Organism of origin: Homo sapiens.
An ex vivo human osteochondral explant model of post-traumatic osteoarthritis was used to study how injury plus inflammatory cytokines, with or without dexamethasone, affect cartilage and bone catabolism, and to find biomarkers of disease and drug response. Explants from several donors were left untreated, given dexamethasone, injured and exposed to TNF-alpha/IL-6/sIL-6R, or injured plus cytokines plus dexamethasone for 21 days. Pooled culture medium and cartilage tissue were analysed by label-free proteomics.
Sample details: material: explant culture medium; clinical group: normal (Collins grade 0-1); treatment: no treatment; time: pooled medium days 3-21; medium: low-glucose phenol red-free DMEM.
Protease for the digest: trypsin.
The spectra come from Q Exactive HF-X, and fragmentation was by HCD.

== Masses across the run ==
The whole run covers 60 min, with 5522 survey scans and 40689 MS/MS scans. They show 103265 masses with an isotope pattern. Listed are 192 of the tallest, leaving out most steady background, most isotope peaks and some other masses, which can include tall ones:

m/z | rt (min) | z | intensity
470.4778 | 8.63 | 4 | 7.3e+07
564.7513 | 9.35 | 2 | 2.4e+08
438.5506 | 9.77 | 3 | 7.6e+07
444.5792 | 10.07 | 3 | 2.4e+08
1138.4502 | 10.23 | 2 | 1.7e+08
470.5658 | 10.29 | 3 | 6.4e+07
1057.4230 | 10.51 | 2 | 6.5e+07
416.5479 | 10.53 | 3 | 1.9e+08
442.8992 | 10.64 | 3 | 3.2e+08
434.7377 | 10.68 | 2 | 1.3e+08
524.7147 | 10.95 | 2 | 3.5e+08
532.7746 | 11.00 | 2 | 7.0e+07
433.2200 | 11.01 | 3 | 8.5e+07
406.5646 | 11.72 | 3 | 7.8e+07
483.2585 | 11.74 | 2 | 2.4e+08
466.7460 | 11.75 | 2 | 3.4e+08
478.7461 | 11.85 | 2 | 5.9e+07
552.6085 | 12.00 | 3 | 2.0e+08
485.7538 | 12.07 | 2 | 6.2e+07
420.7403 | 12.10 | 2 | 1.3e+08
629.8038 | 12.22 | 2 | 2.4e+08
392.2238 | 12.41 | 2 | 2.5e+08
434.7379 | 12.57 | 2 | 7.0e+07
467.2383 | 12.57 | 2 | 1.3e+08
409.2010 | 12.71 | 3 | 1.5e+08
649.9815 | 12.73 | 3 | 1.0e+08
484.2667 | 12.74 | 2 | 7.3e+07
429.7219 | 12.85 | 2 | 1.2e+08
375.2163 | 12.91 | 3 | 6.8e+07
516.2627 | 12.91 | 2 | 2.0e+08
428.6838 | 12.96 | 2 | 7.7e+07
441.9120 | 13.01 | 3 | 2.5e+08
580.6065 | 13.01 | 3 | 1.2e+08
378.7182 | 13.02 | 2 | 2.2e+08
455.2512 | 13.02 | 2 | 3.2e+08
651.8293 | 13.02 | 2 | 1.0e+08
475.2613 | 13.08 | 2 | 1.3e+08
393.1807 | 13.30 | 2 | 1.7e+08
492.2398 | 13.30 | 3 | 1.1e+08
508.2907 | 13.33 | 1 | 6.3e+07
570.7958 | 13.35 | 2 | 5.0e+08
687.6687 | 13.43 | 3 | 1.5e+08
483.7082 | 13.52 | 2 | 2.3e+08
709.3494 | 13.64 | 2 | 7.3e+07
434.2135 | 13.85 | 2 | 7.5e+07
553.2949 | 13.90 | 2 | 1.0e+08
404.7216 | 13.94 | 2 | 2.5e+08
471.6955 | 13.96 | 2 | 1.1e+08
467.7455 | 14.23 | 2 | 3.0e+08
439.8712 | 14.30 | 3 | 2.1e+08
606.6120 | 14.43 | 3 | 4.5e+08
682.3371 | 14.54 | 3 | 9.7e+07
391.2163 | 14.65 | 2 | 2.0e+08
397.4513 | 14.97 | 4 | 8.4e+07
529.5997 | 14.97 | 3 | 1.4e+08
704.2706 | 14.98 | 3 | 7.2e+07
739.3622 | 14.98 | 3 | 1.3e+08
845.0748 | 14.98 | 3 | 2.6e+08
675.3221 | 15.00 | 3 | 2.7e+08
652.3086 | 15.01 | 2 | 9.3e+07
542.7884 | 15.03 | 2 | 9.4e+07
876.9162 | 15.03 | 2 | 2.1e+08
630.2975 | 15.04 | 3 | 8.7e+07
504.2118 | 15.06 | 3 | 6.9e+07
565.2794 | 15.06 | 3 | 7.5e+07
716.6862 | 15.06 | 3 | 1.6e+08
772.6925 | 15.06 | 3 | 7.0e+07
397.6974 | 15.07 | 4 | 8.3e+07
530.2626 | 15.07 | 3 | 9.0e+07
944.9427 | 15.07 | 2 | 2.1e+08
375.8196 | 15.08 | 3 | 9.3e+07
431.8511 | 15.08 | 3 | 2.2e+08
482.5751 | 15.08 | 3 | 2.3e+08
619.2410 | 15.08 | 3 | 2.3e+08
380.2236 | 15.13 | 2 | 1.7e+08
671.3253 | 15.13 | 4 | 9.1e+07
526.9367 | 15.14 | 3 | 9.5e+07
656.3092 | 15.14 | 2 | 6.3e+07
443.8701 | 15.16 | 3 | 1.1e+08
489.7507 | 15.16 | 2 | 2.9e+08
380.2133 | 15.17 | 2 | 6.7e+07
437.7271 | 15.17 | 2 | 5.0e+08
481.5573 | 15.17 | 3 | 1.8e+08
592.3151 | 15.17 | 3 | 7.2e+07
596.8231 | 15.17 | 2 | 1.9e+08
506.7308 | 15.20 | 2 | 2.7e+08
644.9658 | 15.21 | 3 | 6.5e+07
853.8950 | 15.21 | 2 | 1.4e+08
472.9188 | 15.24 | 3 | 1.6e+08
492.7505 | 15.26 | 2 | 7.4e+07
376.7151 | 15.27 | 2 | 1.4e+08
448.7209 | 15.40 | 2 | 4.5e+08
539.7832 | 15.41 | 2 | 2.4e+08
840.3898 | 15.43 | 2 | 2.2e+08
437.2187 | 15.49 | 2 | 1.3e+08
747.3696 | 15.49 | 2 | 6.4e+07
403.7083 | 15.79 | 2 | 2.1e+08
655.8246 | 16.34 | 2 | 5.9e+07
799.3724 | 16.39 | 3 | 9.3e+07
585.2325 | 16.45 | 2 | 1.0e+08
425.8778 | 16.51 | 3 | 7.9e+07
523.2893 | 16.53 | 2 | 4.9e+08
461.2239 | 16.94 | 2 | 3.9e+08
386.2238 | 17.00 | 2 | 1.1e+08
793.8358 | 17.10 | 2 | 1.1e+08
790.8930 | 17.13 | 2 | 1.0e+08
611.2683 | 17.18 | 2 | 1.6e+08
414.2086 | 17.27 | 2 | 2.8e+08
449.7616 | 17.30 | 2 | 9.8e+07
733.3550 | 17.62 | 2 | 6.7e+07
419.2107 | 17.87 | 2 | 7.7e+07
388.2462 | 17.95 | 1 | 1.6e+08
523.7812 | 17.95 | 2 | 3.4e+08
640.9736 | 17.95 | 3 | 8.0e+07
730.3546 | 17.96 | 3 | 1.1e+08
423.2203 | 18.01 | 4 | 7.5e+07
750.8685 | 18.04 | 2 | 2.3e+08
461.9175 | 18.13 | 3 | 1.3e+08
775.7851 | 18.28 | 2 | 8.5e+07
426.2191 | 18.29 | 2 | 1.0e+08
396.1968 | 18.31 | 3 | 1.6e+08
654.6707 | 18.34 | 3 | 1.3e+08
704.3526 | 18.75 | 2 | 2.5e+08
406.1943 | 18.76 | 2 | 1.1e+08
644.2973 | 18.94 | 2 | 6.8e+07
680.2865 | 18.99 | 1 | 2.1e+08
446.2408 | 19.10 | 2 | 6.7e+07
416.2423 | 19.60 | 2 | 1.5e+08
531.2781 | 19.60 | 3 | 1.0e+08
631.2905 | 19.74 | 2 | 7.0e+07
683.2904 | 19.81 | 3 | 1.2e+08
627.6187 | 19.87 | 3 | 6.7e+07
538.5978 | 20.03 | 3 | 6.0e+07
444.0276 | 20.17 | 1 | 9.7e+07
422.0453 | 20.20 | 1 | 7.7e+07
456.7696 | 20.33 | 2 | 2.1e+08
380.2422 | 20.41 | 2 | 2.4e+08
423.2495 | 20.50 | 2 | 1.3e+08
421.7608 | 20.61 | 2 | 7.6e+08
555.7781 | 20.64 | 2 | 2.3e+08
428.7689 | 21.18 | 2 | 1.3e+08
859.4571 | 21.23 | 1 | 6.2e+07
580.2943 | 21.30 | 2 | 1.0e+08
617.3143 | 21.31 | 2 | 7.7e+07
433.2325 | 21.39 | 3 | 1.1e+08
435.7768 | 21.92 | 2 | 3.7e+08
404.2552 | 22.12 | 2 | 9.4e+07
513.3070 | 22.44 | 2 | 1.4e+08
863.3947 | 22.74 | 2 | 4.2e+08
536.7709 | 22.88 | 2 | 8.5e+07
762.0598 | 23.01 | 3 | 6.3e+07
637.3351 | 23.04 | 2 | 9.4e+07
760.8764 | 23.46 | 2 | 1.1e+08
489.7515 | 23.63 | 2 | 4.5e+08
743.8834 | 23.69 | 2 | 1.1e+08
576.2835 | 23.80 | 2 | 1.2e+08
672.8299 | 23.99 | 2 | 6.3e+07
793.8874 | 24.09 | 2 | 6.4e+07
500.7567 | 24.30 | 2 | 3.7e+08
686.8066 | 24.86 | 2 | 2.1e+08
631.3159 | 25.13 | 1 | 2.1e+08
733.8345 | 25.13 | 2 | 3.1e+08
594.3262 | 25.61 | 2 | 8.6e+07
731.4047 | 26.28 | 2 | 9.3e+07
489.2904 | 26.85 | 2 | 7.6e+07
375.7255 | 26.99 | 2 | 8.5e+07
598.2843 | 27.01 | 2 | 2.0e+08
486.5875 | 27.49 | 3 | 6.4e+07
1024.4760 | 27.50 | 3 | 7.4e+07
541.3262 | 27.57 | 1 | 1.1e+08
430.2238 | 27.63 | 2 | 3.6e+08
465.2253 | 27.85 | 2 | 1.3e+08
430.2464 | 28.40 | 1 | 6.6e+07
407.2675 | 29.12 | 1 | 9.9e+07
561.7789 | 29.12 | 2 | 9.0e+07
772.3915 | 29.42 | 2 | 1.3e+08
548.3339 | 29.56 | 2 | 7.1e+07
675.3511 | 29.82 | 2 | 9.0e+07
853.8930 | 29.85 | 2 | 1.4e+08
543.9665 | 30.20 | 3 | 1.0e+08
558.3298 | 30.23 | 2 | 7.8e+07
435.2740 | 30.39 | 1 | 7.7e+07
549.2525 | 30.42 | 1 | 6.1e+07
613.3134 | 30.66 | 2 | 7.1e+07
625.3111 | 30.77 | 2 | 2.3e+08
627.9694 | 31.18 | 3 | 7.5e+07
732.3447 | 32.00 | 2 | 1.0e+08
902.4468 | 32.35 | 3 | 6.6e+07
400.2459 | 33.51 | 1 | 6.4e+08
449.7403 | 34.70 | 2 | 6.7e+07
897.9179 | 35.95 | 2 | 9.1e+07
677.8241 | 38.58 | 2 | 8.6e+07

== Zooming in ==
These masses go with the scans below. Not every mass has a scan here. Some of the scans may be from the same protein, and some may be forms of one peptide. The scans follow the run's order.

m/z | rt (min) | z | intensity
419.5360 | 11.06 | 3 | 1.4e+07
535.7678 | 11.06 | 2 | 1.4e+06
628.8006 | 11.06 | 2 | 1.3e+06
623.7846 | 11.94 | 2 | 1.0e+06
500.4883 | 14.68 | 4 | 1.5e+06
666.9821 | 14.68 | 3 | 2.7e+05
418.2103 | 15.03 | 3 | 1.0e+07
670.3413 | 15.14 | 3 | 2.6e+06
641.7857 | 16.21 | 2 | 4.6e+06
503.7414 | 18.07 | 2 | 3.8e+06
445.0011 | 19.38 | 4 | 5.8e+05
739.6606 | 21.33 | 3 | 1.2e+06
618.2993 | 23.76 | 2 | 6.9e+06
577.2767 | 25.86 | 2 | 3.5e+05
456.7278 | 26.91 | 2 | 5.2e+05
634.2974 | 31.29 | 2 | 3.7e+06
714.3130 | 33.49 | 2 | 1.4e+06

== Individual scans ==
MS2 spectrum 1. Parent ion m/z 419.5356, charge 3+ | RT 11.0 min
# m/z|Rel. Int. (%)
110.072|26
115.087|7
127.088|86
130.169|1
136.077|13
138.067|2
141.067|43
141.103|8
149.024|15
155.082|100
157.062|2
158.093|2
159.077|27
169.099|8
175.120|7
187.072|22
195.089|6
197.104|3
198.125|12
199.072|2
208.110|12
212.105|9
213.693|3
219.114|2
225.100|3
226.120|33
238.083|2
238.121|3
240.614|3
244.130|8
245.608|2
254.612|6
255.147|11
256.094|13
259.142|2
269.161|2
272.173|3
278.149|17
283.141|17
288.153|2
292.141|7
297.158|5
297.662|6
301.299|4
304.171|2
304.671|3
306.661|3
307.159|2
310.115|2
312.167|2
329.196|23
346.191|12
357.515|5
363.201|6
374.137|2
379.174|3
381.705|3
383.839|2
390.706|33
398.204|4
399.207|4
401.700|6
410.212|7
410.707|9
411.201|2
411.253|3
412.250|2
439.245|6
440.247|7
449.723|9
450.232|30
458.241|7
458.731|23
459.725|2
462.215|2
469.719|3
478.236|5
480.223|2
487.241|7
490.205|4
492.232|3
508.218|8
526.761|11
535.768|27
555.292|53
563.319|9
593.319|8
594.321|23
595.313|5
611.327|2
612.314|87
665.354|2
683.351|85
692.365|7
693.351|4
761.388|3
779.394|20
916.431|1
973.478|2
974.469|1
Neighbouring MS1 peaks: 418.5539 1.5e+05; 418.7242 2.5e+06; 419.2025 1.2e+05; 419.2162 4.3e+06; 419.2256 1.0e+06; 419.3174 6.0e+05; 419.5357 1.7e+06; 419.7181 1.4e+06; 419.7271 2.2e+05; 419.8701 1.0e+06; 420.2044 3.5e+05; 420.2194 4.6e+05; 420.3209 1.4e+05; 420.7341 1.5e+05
Assigned peaks: y1 (175.120) | y3 (363.201) | y4 (450.232) | y5 (563.319) | y6 (692.365) | y7 (779.394) | y8++ (458.731) | y9 (973.478) | y9++ (487.241) | y10++ (535.768) | y10+++ (357.515) | b2 (187.072) | y1-NH3 (158.093) | y2-NH3 (259.142) | y7-H2O (761.388) | y8-H2O++ (449.723) | y9-H2O++ (478.236) | y10-H2O++ (526.761) | a2 (159.077) | internal PGH (292.141) | internal PGHS (379.174) | internal PGHSE (508.218) | imm H (110.072)
Hits:
#1 ADPGHSEISSTR | 99%
Likely interfering peptide: GPAGPQGPR, charge 2, m/z 418.72; its peaks: b2 (155.082) | b3 (226.120) | y2 (272.173) | b4 (283.141) | y3 (329.196) | y6 (611.327)

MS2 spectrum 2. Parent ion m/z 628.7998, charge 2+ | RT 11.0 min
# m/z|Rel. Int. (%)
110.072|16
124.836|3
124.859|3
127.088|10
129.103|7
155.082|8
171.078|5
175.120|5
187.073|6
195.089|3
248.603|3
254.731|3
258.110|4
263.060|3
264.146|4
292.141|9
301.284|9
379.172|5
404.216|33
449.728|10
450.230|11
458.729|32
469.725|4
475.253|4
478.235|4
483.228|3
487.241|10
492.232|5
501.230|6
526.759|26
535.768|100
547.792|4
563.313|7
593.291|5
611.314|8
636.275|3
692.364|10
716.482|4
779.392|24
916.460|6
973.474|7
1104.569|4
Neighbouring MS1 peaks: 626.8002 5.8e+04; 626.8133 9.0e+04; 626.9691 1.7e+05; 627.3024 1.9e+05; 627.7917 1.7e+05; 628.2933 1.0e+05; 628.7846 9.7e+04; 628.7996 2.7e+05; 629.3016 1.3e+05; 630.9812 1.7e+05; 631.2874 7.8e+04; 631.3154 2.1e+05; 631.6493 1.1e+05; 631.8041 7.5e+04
The same neutral mass as scan 1, in a different charge state and at about the same time. Recurring here: that scan's y4, y5, y6, y7, y8++, y9, y9++ and y10++.
Assigned peaks: y1 (175.120) | y4 (450.230) | y5 (563.313) | y6 (692.364) | y7 (779.392) | y8 (916.460) | y8++ (458.729) | y9 (973.474) | y9++ (487.241) | y10++ (535.768) | b2 (187.073) | y8-H2O++ (449.728) | y9-H2O++ (478.235) | y10-H2O++ (526.759) | internal PG-CO (127.088) | internal PG (155.082) | internal GH (195.089) | internal PGH (292.141) | internal PGHS (379.172) | imm H (110.072)
Hits:
#1 ADPGHSEISSTR | 99%

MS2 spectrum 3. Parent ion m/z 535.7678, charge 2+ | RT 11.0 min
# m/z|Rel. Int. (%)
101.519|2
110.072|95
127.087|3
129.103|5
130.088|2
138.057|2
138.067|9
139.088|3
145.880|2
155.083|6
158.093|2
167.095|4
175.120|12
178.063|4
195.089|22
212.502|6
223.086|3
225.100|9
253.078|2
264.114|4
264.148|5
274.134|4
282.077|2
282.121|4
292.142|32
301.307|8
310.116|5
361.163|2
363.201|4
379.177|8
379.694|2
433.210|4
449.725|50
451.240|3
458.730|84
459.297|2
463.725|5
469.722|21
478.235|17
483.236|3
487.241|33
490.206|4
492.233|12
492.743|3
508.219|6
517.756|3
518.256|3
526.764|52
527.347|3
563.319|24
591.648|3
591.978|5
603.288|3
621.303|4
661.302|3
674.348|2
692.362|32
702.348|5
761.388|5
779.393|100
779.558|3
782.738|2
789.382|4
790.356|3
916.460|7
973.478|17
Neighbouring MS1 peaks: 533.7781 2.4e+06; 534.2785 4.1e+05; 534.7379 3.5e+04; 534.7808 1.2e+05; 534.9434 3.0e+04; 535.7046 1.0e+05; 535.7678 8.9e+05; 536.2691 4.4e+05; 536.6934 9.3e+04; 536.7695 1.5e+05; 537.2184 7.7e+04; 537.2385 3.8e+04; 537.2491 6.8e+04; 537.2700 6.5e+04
Against scan 1, this peptide measures about 186.06 Da lighter. The two peak together, so the shorter may have broken off the longer in the ion source. Shared peaks include scan 1's y1, y3, y5, y6, y7, y8++, y9 and y9++.
Assigned peaks: y1 (175.120) | y3 (363.201) | y5 (563.319) | y6 (692.362) | y7 (779.393) | y8 (916.460) | y8++ (458.730) | y9 (973.478) | y9++ (487.241) | b2 (155.083) | b3 (292.142) | b4 (379.177) | b5 (508.219) | b6 (621.303) | y1-NH3 (158.093) | y4-NH3 (433.210) | y6-H2O (674.348) | y7-H2O (761.388) | y8-H2O++ (449.725) | y9-H2O++ (478.235) | b3-H2O (274.134) | b4-H2O (361.163) | b5-H2O (490.206) | b6-H2O (603.288) | a2 (127.087) | a3 (264.148) | precursor-H2O++ (526.764) | internal GH-CO (167.095) | internal GH (195.089) | internal HS (225.100) | internal GHS-H2O (264.114) | internal GHS (282.121) | imm H (110.072)
Hits:
#1 PGHSEISSTR | 99%

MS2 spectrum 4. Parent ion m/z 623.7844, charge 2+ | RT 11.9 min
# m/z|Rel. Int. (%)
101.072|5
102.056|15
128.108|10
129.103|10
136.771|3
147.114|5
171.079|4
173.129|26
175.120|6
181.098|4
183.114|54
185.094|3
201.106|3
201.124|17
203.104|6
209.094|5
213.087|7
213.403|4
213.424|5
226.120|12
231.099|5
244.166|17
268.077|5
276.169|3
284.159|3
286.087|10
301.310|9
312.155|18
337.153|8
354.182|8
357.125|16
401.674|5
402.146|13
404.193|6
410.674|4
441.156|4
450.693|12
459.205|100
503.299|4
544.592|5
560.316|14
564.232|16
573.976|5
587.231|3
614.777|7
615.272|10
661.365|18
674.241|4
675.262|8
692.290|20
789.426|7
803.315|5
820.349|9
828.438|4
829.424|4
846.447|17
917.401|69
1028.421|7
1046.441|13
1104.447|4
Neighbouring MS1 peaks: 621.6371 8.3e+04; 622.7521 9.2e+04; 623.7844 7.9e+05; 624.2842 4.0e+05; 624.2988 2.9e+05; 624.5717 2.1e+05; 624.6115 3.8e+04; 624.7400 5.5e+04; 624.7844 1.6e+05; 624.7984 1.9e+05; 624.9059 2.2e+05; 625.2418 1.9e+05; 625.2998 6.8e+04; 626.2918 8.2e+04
Assigned peaks: y1 (147.114) | y2 (244.166) | y3 (404.193) | y4 (564.232) | y5 (692.290) | y6 (820.349) | y6++ (410.674) | y7 (917.401) | y7++ (459.205) | y8 (1046.441) | b2 (201.124) | y1-H2O (129.103) | y5-NH3 (675.262) | y6-NH3 (803.315) | y7-NH3++ (450.693) | y8-H2O (1028.421) | b2-H2O (183.114) | b3-H2O (312.155) | a2 (173.129) | precursor-H2O++ (614.777) | precursor-NH3++ (615.272) | internal TE-CO (203.104) | internal TE-H2O (213.087) | internal PQ (226.120) | internal TE (231.099) | internal PQQC[Carbamidomethyl]C[Carbamidomethyl] (674.241) | imm Q (101.072) | imm E (102.056)
Hits:
#1 VTEPQQC[Carbamidomethyl]C[Carbamidomethyl]PK | 99%

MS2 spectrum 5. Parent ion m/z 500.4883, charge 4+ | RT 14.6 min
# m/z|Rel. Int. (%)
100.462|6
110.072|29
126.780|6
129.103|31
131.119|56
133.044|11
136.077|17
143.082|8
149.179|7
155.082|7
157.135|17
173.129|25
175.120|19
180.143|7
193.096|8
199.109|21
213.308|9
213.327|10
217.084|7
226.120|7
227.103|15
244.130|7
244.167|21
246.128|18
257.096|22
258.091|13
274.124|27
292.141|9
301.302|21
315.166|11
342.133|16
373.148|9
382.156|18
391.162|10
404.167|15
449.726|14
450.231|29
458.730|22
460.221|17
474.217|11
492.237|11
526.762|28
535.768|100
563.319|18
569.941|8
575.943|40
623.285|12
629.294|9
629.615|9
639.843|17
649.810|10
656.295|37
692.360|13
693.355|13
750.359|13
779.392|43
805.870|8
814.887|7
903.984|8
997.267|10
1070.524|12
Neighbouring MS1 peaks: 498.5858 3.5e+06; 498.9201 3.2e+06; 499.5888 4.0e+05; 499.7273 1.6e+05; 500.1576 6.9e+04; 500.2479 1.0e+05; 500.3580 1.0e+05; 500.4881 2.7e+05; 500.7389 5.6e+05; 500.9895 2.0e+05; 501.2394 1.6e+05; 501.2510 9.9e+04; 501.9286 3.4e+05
Relative to scan 2, the neutral mass is about 742.34 Da heavier. Recurring here: that scan's y1, y4, y5, y6, y7, y8++ and y10++.
Assigned peaks: y1 (175.120) | y4 (450.231) | y5 (563.319) | y6 (692.360) | y7 (779.392) | y8++ (458.730) | y10 (1070.524) | y10++ (535.768) | y14++ (750.359) | y15++ (814.887) | y16+++ (575.943) | y17+++ (629.294) | b2 (274.124) | y8-H2O++ (449.726) | y10-H2O++ (526.762) | y15-H2O++ (805.870) | a2 (246.128) | internal PG (155.082) | internal PE-CO (199.109) | internal SE (217.084) | internal PE (227.103) | internal DK (244.130) | internal C[Carbamidomethyl]P (258.091) | internal PGH (292.141) | internal DKA (315.166) | internal PED (342.133) | internal PEDKAD (656.295) | imm H (110.072) | imm C(cam) (133.044)
Hits:
#1 IC[Carbamidomethyl]PEDKADPGHSEISSTR | 99%

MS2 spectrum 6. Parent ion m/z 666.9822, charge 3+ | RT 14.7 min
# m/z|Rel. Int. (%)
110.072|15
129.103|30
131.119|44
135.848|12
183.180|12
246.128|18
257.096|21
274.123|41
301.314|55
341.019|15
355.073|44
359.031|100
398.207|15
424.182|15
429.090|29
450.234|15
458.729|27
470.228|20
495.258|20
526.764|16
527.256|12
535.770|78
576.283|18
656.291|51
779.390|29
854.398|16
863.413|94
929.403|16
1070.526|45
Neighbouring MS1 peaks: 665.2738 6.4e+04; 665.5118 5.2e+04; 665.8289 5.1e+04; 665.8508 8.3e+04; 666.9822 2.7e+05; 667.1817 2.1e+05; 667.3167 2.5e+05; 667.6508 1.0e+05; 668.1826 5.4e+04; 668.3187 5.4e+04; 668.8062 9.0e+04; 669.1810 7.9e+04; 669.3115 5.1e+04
The same neutral mass as scan 5, at another charge and at about the same time. The peaks in common include scan 5's b2, y4, y7, y8++, y10 and y10++.
Assigned peaks: y4 (450.234) | y7 (779.390) | y8++ (458.729) | y10 (1070.526) | y10++ (535.770) | y16++ (863.413) | b2 (274.123) | b8 (929.403) | y10-H2O++ (526.764) | y10-NH3++ (527.256) | y16-H2O++ (854.398) | a2 (246.128) | internal PEDK (470.228) | internal PEDKAD (656.291) | imm H (110.072)
Hits:
#1 IC[Carbamidomethyl]PEDKADPGHSEISSTR | 90%

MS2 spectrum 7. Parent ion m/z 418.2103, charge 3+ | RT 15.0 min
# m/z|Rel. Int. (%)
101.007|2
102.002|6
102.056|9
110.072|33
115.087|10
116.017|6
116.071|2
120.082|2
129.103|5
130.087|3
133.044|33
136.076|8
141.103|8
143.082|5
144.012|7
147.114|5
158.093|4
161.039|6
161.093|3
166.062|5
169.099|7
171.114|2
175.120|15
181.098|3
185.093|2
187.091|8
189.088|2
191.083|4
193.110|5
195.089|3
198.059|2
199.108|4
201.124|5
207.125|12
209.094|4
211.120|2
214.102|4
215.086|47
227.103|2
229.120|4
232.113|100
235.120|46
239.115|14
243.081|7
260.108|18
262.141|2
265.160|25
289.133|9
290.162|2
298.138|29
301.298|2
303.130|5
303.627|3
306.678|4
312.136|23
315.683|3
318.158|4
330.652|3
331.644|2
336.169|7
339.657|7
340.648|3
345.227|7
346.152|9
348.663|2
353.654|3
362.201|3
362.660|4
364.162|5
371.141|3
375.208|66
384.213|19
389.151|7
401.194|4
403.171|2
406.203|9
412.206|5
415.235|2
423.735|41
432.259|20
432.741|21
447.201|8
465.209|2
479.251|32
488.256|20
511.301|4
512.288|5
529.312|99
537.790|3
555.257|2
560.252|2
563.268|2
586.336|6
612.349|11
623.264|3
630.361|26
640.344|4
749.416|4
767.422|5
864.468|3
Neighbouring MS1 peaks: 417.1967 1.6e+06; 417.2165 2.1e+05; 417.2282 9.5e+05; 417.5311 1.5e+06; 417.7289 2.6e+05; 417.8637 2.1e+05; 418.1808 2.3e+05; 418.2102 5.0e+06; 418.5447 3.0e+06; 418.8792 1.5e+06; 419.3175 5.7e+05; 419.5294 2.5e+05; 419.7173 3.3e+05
Assigned peaks: y1 (175.120) | y3 (345.227) | y4 (432.259) | y5 (529.312) | y5++ (265.160) | y6 (630.361) | y6++ (315.683) | y7 (767.422) | y7++ (384.213) | y8 (864.468) | y8++ (432.741) | b2 (260.108) | b3 (389.151) | b5 (623.264) | b5++ (312.136) | b6++ (362.660) | y1-NH3 (158.093) | y4-NH3 (415.235) | y5-H2O (511.301) | y5-NH3 (512.288) | y6-H2O (612.349) | y6-H2O++ (306.678) | y7-H2O (749.416) | y7-H2O++ (375.208) | y8-H2O++ (423.735) | y9-H2O++ (488.256) | y10-H2O++ (537.790) | b3-H2O (371.141) | b5-H2O++ (303.130) | b6-H2O++ (353.654) | a1 (133.044) | a2 (232.113) | precursor-H2O+++ (412.206) | internal GL (171.114) | internal TP-H2O (181.098) | internal PS (185.093) | internal TP (199.108) | internal VE-CO (201.124) | internal PH-CO (207.125) | internal EP-H2O (209.094) | internal HT-CO (211.120) | internal EP (227.103) | internal VE (229.120) | internal PH (235.120) | internal HT (239.115) | internal PHT-H2O (318.158) | internal PHT (336.169) | internal EPH-H2O (346.152) | internal EPH (364.162) | internal EPHT (465.209) | imm E (102.056) | imm H (110.072)
Hits:
#1 C[Carbamidomethyl]VEPHTPSGLR | 99%

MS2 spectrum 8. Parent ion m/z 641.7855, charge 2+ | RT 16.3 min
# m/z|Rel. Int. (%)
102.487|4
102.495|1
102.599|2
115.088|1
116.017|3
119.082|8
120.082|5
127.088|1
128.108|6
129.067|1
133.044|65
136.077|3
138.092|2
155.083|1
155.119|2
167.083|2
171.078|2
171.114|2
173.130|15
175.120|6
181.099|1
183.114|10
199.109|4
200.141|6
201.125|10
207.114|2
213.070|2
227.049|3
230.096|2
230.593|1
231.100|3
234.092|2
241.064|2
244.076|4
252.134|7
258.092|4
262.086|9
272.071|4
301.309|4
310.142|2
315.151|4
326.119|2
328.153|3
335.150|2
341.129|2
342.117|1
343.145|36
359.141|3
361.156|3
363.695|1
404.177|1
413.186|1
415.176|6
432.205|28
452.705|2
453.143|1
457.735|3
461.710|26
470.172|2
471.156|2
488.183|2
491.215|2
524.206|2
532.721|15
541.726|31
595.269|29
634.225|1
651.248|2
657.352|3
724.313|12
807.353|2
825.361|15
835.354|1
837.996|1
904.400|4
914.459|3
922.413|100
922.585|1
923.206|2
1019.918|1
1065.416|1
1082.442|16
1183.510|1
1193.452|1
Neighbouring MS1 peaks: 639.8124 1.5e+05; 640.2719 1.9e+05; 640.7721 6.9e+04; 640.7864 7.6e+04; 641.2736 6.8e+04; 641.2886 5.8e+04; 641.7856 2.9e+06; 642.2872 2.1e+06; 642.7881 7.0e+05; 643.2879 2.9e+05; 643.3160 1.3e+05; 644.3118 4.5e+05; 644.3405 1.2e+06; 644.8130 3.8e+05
Assigned peaks: y1 (175.120) | y2 (335.150) | y3 (432.205) | y4 (595.269) | y5 (724.313) | y6 (825.361) | y6++ (413.186) | y7 (922.413) | y7++ (461.710) | y8 (1082.442) | y8++ (541.726) | b2 (201.125) | b3 (361.156) | y3-NH3 (415.176) | y6-H2O (807.353) | y6-H2O++ (404.177) | y7-H2O (904.400) | y7-H2O++ (452.705) | y8-NH3 (1065.416) | y8-H2O++ (532.721) | b2-H2O (183.114) | b3-H2O (343.145) | a2 (173.130) | internal PT-CO (171.114) | internal PT-H2O (181.099) | internal PT (199.109) | internal C[Carbamidomethyl]P-CO (230.096) | internal TE (231.100) | internal TC[Carbamidomethyl]-CO (234.092) | internal TC[Carbamidomethyl]-H2O (244.076) | internal C[Carbamidomethyl]P (258.092) | internal TC[Carbamidomethyl] (262.086) | internal PTE-H2O (310.142) | internal PTE (328.153) | internal TC[Carbamidomethyl]P-H2O (341.129) | internal TC[Carbamidomethyl]P (359.141) | internal C[Carbamidomethyl]PTE (488.183) | internal PTEY (491.215) | imm C(cam) (133.044) | imm Y (136.077)
Hits:
#1 VTC[Carbamidomethyl]PTEYPC[Carbamidomethyl]R | 99%

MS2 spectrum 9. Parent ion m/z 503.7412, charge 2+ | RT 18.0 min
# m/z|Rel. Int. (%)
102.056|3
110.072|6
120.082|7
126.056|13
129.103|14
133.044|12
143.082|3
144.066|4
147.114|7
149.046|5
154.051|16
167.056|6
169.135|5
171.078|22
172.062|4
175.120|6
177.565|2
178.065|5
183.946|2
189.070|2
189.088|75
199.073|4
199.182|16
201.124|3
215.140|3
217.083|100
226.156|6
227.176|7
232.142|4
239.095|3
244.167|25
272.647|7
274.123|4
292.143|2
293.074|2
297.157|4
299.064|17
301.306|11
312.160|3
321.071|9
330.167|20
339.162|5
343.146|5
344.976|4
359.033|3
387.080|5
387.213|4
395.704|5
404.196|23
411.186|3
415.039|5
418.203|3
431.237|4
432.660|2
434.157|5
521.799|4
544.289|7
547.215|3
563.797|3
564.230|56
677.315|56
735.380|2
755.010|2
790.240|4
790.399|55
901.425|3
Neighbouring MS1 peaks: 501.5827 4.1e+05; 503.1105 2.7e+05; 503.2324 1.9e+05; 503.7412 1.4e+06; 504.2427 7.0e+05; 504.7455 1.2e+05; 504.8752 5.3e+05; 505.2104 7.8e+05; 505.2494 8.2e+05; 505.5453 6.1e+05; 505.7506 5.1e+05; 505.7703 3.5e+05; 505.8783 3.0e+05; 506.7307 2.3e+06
Assigned peaks: y1 (147.114) | y2 (244.167) | y3 (404.196) | y4 (564.230) | y5 (677.315) | y5++ (339.162) | y6 (790.399) | y6++ (395.704) | b2 (217.083) | b3 (330.167) | y1-H2O (129.103) | y2-H2O (226.156) | y7-H2O (901.425) | b2-H2O (199.073) | b3-H2O (312.160) | a2 (189.088) | internal LL-CO (199.182) | internal LL (227.176) | internal LC[Carbamidomethyl] (274.123) | internal C[Carbamidomethyl]C[Carbamidomethyl]-CO (293.074) | internal C[Carbamidomethyl]C[Carbamidomethyl] (321.071) | internal LC[Carbamidomethyl]C[Carbamidomethyl] (434.157) | imm E (102.056) | imm C(cam) (133.044)
Hits:
#1 SELLC[Carbamidomethyl]C[Carbamidomethyl]PK | 99%

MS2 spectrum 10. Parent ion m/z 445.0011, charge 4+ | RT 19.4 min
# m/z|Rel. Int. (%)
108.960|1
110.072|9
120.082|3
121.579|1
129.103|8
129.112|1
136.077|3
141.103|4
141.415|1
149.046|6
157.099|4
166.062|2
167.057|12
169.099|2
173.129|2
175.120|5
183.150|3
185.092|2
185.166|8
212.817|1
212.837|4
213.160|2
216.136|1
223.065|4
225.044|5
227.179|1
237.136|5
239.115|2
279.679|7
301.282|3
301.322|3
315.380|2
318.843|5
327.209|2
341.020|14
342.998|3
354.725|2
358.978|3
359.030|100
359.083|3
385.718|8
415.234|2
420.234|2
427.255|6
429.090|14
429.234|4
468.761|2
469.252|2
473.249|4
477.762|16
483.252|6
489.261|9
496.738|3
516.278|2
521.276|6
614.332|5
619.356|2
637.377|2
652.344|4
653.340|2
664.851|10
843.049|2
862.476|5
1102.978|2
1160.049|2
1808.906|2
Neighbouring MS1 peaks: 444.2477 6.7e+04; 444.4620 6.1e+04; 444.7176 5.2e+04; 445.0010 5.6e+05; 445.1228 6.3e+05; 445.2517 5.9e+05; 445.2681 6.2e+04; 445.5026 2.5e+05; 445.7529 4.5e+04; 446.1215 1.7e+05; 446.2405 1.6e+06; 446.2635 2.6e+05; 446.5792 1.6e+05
Assigned peaks: y1 (175.120) | y4++ (279.679) | y6++ (385.718) | y7++ (429.234) | y8++ (477.762) | y8+++ (318.843) | y9++ (521.276) | y11++ (614.332) | y12++ (664.851) | y13+++ (489.261) | b2 (213.160) | b6 (637.377) | y7-H2O++ (420.234) | y8-H2O++ (468.761) | y8-NH3++ (469.252) | b6-H2O (619.356) | a2 (185.166) | imm H (110.072)
Hits:
#1 VLVHTSVSPSPDNLRR | 99%

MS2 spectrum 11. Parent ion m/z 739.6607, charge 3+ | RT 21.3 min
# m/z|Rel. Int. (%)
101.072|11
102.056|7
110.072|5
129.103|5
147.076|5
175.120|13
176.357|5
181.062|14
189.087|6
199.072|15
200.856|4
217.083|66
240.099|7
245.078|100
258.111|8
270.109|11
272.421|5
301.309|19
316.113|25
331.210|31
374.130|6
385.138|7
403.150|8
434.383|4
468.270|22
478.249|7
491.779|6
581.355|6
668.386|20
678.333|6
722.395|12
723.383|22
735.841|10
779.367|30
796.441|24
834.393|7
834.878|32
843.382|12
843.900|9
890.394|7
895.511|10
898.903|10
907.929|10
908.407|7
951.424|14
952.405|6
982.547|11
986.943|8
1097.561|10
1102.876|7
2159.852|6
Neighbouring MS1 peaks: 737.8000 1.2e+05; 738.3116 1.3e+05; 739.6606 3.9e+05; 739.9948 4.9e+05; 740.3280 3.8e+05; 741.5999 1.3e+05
Assigned peaks: y1 (175.120) | y3 (331.210) | y4 (468.270) | y5 (581.355) | y6 (668.386) | y7 (796.441) | y8 (895.511) | y9 (982.547) | y9++ (491.779) | y10 (1097.561) | y12++ (678.333) | y13++ (735.841) | y14++ (779.367) | y15++ (843.382) | y16++ (907.929) | y17++ (951.424) | y18++ (986.943) | b2 (245.078) | b3 (316.113) | b4 (403.150) | y15-H2O++ (834.393) | y15-NH3++ (834.878) | y16-H2O++ (898.903) | b4-H2O (385.138) | a2 (217.083) | internal EQ-H2O (240.099) | internal EQ (258.111) | imm Q (101.072) | imm E (102.056) | imm H (110.072)
Hits:
#1 DEASEQSDEEDSVQSLHGVR | 99%

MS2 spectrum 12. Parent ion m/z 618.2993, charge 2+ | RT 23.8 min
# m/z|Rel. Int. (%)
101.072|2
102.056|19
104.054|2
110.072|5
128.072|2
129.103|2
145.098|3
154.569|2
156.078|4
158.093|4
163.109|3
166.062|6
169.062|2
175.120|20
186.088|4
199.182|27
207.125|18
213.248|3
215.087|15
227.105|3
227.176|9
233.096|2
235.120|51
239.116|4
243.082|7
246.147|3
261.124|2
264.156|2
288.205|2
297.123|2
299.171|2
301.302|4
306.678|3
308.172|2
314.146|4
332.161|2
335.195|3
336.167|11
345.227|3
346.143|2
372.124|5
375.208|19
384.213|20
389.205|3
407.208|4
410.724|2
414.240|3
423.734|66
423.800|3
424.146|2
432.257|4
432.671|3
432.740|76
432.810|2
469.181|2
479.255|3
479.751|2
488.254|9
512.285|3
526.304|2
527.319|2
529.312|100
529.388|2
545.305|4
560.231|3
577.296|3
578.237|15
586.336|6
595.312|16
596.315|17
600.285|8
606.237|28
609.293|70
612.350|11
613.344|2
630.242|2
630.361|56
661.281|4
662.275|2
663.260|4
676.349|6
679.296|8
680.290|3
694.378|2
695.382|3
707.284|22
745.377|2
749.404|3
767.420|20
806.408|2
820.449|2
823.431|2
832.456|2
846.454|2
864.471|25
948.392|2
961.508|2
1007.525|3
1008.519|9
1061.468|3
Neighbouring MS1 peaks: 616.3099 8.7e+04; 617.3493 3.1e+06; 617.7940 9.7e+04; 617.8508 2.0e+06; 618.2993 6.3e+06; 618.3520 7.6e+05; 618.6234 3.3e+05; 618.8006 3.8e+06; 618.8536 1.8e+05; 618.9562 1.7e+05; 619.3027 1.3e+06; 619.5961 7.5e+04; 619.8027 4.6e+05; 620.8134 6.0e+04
Compared with scan 7, this peptide measures about 17.03 Da lighter. The peaks in common include that scan's y3, y4, y5, y6, y7, y7++, y8 and y8++. Shifted by that mass: that scan's b2 to 243.082, b3 to 372.124, b5 to 606.237.
Assigned peaks: y1 (175.120) | y2 (288.205) | y3 (345.227) | y4 (432.257) | y5 (529.312) | y6 (630.361) | y7 (767.420) | y7++ (384.213) | y8 (864.471) | y8++ (432.740) | b2 (243.082) | b3 (372.124) | b4 (469.181) | b5 (606.237) | b6 (707.284) | b9 (948.392) | b10 (1061.468) | y1-NH3 (158.093) | y5-NH3 (512.285) | y6-H2O (612.350) | y6-H2O++ (306.678) | y7-H2O (749.404) | y7-H2O++ (375.208) | y8-H2O++ (423.734) | y9-H2O++ (488.254) | a2 (215.087) | precursor-H2O++ (609.293) | internal PH-CO (207.125) | internal EP (227.105) | internal PH (235.120) | internal HT (239.116) | internal PHT (336.167) | imm E (102.056) | imm H (110.072)
Hits:
#1 C[Pyro-carbamidomethyl]VEPHTPSGLR | 75%

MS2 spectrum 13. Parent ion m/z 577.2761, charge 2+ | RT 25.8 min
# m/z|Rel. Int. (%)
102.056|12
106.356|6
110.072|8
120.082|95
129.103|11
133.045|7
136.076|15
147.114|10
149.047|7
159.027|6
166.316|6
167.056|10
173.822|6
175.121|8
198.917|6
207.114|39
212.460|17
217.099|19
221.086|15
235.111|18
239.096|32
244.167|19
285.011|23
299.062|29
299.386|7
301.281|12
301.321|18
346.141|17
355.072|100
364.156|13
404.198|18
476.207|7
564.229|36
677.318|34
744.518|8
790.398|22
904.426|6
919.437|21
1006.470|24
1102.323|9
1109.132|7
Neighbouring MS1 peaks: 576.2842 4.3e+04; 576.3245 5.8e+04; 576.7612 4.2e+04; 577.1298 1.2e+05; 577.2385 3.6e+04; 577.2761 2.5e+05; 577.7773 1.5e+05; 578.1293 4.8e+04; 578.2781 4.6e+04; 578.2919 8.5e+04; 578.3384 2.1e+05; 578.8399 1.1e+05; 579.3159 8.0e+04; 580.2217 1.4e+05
Against scan 9, this peptide measures about 147.07 Da heavier. The peaks in common include that scan's y1, y2, y3, y4, y5 and y6. Moved by the same mass: that scan's b2 to 364.156 (b3 here).
Assigned peaks: y1 (147.114) | y2 (244.167) | y3 (404.198) | y4 (564.229) | y5 (677.318) | y6 (790.398) | y7 (919.437) | y8 (1006.470) | b2 (235.111) | b3 (364.156) | y1-H2O (129.103) | b2-H2O (217.099) | b3-H2O (346.141) | a2 (207.114) | imm E (102.056) | imm F (120.082) | imm C(cam) (133.045)
Hits:
#1 FSELLC[Carbamidomethyl]C[Carbamidomethyl]PK | 99%

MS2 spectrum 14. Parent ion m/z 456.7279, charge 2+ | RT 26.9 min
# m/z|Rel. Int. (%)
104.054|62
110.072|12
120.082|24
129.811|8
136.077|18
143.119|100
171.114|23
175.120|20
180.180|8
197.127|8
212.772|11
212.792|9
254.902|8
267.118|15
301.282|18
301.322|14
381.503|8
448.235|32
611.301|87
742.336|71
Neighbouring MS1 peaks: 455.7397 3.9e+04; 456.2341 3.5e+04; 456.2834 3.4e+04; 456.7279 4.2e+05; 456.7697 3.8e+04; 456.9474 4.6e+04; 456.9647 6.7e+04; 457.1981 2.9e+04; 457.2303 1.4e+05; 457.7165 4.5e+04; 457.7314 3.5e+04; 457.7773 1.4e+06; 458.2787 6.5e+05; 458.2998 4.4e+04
Assigned peaks: y1 (175.120) | y3 (448.235) | y4 (611.301) | y5 (742.336) | b2 (171.114) | a2 (143.119) | imm M (104.054) | imm Y (136.077)
Hits:
#1 GLMYC[Carbamidomethyl]LR | 95%

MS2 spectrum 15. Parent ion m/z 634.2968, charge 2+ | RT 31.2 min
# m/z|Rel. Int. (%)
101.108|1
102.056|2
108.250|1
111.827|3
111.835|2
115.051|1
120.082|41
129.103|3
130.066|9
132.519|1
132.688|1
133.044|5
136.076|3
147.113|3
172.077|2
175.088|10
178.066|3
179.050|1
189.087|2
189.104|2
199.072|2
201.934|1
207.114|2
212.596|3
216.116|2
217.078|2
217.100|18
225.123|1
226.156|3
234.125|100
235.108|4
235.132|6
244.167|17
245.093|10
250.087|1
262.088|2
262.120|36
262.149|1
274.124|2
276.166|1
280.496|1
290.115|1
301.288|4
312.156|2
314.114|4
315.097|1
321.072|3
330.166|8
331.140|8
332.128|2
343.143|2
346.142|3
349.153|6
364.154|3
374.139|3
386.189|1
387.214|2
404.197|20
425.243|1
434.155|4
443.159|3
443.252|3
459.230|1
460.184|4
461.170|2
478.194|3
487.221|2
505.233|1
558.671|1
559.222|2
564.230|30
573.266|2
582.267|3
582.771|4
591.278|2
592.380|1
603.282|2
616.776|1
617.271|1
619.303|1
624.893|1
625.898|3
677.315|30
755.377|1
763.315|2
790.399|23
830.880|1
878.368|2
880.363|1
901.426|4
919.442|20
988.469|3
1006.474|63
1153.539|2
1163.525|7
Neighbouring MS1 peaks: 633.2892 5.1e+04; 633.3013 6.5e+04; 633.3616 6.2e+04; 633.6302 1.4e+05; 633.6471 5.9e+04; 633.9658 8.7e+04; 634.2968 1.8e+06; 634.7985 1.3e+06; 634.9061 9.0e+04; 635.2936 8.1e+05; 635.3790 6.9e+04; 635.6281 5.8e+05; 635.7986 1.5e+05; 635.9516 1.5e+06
Against scan 13, the neutral mass is about 114.04 Da heavier. The peaks in common include scan 13's y1, y2, y3, y4, y5, y6, y7 and y8. Moved by the same mass: that scan's b2 to 349.153 (b3 here), b3 to 478.194 (b4 here).
Assigned peaks: y1 (147.113) | y2 (244.167) | y3 (404.197) | y4 (564.230) | y5 (677.315) | y6 (790.399) | y7 (919.442) | y8 (1006.474) | y9 (1153.539) | b2 (262.120) | b3 (349.153) | b4 (478.194) | b5 (591.278) | y1-H2O (129.103) | y2-H2O (226.156) | y3-H2O (386.189) | y7-H2O (901.426) | y8-H2O (988.469) | b2-NH3 (245.093) | b3-H2O (331.140) | b3-NH3 (332.128) | b4-H2O (460.184) | b4-NH3 (461.170) | b5-H2O (573.266) | a2 (234.125) | internal FS-CO (207.114) | internal FS-H2O (217.100) | internal FS (235.108) | internal LC[Carbamidomethyl] (274.124) | internal SEL-H2O (312.156) | internal C[Carbamidomethyl]C[Carbamidomethyl] (321.072) | internal SEL (330.166) | internal FSE-H2O (346.142) | internal FSE (364.154) | internal LC[Carbamidomethyl]C[Carbamidomethyl] (434.155) | internal SELL (443.252) | imm K (101.108) | imm E (102.056) | imm F (120.082) | imm C(cam) (133.044)
Hits:
#1 NFSELLC[Carbamidomethyl]C[Carbamidomethyl]PK | 99%

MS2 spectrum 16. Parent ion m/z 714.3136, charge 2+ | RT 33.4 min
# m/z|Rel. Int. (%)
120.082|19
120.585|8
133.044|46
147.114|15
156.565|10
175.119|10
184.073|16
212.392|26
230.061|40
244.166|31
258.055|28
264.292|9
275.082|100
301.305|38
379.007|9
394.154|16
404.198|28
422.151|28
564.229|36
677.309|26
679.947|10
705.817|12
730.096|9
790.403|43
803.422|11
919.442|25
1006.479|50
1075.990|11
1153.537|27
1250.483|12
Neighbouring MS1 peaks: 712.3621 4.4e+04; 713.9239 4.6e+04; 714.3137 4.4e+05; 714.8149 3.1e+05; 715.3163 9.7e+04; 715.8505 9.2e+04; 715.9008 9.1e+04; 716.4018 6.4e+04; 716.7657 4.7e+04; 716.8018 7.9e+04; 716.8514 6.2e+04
Relative to scan 15, the neutral mass is about 160.03 Da heavier. Shared peaks include that scan's y2, y3, y4, y5, y6, y7, y8 and y9. Moved by the same mass: scan 15's b2 to 422.151 (b3 here).
Assigned peaks: y1 (147.114) | y2 (244.166) | y3 (404.198) | y4 (564.229) | y5 (677.309) | y6 (790.403) | y7 (919.442) | y8 (1006.479) | y9 (1153.537) | b2 (275.082) | b3 (422.151) | b2-NH3 (258.055) | a1 (133.044) | a3 (394.154) | imm F (120.082)
Hits:
#1 C[Carbamidomethyl]NFSELLC[Carbamidomethyl]C[Carbamidomethyl]PK | 99%

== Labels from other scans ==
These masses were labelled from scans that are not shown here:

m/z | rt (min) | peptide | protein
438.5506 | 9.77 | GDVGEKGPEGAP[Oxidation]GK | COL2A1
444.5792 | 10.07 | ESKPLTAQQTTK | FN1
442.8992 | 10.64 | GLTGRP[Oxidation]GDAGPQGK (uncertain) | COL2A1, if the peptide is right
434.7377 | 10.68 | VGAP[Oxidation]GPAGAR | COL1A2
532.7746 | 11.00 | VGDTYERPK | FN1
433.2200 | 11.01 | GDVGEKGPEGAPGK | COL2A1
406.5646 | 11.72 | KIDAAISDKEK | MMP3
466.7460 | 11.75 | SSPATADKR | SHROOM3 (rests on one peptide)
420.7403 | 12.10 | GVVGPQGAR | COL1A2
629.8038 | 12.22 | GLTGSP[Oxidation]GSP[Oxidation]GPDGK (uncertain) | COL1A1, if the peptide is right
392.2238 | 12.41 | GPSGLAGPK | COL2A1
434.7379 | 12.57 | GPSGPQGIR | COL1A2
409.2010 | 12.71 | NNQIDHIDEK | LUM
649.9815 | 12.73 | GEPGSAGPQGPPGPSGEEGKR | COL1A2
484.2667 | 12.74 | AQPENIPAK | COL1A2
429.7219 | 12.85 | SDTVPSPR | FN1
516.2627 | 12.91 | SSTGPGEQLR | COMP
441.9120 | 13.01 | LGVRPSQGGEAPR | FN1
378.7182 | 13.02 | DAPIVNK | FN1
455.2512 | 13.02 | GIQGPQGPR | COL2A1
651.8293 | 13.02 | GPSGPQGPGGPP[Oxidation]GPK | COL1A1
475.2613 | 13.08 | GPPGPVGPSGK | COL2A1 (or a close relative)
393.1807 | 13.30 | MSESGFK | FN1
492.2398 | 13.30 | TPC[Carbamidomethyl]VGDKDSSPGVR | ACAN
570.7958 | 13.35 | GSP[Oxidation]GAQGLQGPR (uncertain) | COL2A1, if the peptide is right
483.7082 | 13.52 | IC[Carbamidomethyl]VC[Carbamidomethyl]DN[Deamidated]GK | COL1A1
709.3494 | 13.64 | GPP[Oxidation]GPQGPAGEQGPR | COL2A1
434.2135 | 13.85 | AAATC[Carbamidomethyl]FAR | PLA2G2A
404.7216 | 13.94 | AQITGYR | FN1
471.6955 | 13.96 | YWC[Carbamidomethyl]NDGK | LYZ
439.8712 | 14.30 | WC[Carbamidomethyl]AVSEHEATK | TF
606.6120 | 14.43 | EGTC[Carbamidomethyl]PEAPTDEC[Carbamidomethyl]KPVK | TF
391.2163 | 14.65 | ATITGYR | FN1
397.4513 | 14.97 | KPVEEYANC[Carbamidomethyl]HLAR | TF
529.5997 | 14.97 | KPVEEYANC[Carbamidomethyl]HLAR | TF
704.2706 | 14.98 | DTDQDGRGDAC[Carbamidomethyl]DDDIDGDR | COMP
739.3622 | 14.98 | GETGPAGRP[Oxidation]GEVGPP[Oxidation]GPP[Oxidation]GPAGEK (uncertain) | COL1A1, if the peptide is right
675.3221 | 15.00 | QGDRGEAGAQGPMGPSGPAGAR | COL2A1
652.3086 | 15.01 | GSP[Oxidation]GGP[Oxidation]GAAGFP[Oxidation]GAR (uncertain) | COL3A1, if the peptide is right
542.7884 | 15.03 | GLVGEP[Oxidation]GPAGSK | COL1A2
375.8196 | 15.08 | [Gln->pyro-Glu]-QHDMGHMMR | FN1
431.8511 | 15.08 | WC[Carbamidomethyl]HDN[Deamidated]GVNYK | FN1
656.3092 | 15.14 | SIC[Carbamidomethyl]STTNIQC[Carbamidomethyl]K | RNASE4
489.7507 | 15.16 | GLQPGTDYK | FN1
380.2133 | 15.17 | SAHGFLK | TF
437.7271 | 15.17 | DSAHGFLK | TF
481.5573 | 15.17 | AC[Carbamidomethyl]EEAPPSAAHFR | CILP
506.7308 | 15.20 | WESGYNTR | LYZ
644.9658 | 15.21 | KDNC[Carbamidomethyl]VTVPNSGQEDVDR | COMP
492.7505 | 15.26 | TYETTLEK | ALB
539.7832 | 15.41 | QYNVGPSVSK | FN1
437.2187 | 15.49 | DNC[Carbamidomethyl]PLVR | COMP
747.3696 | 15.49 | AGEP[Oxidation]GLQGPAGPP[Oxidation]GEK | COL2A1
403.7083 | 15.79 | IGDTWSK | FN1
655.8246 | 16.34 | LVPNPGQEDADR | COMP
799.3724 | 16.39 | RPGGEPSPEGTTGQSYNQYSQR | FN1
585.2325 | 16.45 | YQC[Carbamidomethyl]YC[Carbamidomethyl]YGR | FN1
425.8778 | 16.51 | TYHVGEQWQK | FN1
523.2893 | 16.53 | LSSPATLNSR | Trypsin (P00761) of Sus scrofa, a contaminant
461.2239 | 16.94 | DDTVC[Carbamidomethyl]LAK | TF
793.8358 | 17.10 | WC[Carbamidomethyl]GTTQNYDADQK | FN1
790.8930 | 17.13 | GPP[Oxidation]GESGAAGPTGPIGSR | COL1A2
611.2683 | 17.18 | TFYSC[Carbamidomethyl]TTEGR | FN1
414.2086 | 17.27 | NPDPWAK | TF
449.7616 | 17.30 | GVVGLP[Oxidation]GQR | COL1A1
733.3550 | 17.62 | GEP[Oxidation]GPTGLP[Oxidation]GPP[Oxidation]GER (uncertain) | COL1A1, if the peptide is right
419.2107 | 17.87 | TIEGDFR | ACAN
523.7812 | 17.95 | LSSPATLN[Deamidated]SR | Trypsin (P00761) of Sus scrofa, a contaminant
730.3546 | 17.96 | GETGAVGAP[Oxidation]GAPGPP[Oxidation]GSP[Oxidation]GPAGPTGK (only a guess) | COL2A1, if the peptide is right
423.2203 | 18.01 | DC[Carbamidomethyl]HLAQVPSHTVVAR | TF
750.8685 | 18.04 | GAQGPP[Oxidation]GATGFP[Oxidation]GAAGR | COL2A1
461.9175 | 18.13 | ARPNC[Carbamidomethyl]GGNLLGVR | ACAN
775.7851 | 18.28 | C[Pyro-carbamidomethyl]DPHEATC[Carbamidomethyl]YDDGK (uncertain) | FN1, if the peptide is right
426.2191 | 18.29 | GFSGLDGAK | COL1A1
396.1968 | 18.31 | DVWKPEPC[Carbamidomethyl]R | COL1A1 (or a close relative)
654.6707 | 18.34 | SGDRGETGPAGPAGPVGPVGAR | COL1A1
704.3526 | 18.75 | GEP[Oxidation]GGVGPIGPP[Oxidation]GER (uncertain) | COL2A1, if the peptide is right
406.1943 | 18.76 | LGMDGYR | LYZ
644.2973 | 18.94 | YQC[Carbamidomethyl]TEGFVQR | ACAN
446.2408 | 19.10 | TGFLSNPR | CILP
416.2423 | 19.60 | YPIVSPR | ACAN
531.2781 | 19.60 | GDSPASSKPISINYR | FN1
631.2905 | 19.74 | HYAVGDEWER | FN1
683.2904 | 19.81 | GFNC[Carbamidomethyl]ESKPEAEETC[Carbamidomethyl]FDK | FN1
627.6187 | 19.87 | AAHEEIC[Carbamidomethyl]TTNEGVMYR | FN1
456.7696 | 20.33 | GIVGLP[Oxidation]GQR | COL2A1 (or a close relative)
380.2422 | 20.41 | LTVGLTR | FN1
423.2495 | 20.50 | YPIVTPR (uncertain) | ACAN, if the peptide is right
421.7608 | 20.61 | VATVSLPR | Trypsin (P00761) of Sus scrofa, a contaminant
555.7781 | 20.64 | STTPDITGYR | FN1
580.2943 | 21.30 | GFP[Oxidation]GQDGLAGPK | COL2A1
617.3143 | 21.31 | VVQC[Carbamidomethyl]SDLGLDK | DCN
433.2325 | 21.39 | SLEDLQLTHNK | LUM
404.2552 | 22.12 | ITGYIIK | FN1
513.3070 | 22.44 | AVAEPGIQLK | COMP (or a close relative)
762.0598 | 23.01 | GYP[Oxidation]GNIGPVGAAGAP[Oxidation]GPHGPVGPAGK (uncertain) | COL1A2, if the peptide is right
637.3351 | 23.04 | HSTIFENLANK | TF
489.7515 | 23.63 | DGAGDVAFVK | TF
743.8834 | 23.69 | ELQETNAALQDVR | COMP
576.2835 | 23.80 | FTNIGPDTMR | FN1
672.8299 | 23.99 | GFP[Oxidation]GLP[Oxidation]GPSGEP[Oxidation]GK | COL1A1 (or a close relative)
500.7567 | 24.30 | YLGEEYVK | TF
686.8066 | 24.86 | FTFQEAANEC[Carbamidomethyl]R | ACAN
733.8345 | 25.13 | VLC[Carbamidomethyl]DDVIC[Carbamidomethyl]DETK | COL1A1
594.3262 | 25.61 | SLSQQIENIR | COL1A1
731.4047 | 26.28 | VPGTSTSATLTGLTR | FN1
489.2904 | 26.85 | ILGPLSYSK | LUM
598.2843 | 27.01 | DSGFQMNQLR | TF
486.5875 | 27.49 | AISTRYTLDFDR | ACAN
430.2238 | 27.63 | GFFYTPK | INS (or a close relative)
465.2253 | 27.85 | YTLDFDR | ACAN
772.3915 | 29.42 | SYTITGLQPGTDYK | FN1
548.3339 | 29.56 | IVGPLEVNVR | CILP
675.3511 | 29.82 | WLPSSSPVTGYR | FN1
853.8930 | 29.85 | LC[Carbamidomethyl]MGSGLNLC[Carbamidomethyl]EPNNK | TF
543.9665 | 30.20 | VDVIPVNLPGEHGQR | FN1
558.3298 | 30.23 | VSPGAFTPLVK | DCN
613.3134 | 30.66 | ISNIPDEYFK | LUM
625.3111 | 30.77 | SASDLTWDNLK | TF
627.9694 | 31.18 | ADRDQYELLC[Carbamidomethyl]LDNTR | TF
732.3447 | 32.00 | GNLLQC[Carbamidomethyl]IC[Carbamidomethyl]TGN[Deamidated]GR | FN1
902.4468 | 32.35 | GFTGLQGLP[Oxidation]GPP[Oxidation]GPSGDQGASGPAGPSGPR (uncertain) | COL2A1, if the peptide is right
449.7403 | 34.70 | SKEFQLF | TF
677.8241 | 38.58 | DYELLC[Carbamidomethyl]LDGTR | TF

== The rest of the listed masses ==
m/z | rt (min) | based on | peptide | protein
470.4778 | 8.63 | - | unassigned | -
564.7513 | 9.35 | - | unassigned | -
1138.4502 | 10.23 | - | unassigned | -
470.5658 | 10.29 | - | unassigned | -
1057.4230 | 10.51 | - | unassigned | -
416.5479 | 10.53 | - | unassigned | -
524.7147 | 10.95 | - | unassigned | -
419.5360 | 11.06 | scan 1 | ADPGHSEISSTR | CHRDL2 (or a close relative)
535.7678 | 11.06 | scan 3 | PGHSEISSTR | CHRDL2 (or a close relative)
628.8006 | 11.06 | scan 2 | ADPGHSEISSTR | CHRDL2 (or a close relative)
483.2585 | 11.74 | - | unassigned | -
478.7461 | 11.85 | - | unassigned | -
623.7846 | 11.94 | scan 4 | VTEPQQC[Carbamidomethyl]C[Carbamidomethyl]PK | CHRDL2 (or a close relative)
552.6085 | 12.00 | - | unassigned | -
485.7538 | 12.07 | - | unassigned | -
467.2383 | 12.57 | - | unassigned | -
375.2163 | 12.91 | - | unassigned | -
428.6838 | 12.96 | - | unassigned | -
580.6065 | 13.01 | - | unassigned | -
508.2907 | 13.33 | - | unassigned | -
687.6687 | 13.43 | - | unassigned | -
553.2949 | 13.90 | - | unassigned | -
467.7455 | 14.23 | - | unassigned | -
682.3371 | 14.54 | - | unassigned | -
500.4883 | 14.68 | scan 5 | IC[Carbamidomethyl]PEDKADPGHSEISSTR | CHRDL2 (or a close relative)
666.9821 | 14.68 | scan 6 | IC[Carbamidomethyl]PEDKADPGHSEISSTR | CHRDL2 (or a close relative)
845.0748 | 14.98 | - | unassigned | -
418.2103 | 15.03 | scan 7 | C[Carbamidomethyl]VEPHTPSGLR | CHRDL2 (or a close relative)
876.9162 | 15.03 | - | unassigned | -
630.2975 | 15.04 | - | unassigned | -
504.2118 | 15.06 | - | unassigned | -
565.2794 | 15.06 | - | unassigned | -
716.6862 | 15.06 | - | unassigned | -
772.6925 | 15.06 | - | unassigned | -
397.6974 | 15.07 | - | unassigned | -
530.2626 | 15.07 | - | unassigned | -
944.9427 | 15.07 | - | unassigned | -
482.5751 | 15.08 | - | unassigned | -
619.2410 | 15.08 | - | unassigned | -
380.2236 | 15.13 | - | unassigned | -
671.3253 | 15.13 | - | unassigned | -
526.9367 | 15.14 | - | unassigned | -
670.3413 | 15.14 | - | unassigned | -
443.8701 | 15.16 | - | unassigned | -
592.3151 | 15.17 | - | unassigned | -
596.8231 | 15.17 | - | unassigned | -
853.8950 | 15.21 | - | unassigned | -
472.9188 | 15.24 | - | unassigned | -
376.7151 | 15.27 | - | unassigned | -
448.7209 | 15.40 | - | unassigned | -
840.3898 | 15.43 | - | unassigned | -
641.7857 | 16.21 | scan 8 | VTC[Carbamidomethyl]PTEYPC[Carbamidomethyl]R | CHRDL2 (or a close relative)
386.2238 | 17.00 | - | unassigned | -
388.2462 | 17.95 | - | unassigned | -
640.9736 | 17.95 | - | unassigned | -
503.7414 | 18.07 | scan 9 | SELLC[Carbamidomethyl]C[Carbamidomethyl]PK | SCRG1
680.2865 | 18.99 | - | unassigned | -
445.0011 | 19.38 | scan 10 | VLVHTSVSPSPDNLRR | CHRDL2 (or a close relative)
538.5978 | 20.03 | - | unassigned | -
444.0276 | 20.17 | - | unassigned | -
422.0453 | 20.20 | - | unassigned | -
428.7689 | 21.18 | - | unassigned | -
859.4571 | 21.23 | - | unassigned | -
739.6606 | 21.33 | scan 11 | DEASEQSDEEDSVQSLHGVR | CHRDL2 (or a close relative)
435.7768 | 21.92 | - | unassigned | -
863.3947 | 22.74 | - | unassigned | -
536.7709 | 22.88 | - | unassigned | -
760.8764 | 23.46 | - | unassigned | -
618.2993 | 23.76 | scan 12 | C[Pyro-carbamidomethyl]VEPHTPSGLR (uncertain) | CHRDL2 (or a close relative), if the peptide is right
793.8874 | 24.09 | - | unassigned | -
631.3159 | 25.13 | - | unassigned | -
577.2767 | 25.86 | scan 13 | FSELLC[Carbamidomethyl]C[Carbamidomethyl]PK | SCRG1
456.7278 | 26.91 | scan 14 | GLMYC[Carbamidomethyl]LR | CHRDL2 (or a close relative)
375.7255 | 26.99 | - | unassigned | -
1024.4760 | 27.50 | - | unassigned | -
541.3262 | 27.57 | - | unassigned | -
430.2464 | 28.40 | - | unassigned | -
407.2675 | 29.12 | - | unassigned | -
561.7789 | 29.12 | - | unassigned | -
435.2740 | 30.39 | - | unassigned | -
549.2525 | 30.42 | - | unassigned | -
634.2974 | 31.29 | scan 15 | NFSELLC[Carbamidomethyl]C[Carbamidomethyl]PK | SCRG1
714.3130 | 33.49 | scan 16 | C[Carbamidomethyl]NFSELLC[Carbamidomethyl]C[Carbamidomethyl]PK | SCRG1
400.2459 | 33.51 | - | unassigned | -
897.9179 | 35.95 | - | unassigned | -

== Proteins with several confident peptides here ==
- Scans 1, 2, 3, 4, 5, 6, 7, 8, 10, 11 and 14: 9 peptides of Isoform 2 of Chordin-like protein 2 (CHRDL2, Q6WN34-2). These scans cover residues 54-60, 85-105, 176-195, 292-301, 313-330 and 338-353 of its 451 residues. Each could also come from a close relative. Scan 12 may belong here too.
- Scans 9, 13, 15 and 16: 4 peptides of Scrapie-responsive protein 1 (SCRG1, O75711). These scans cover residues 71-81 of its 98 residues.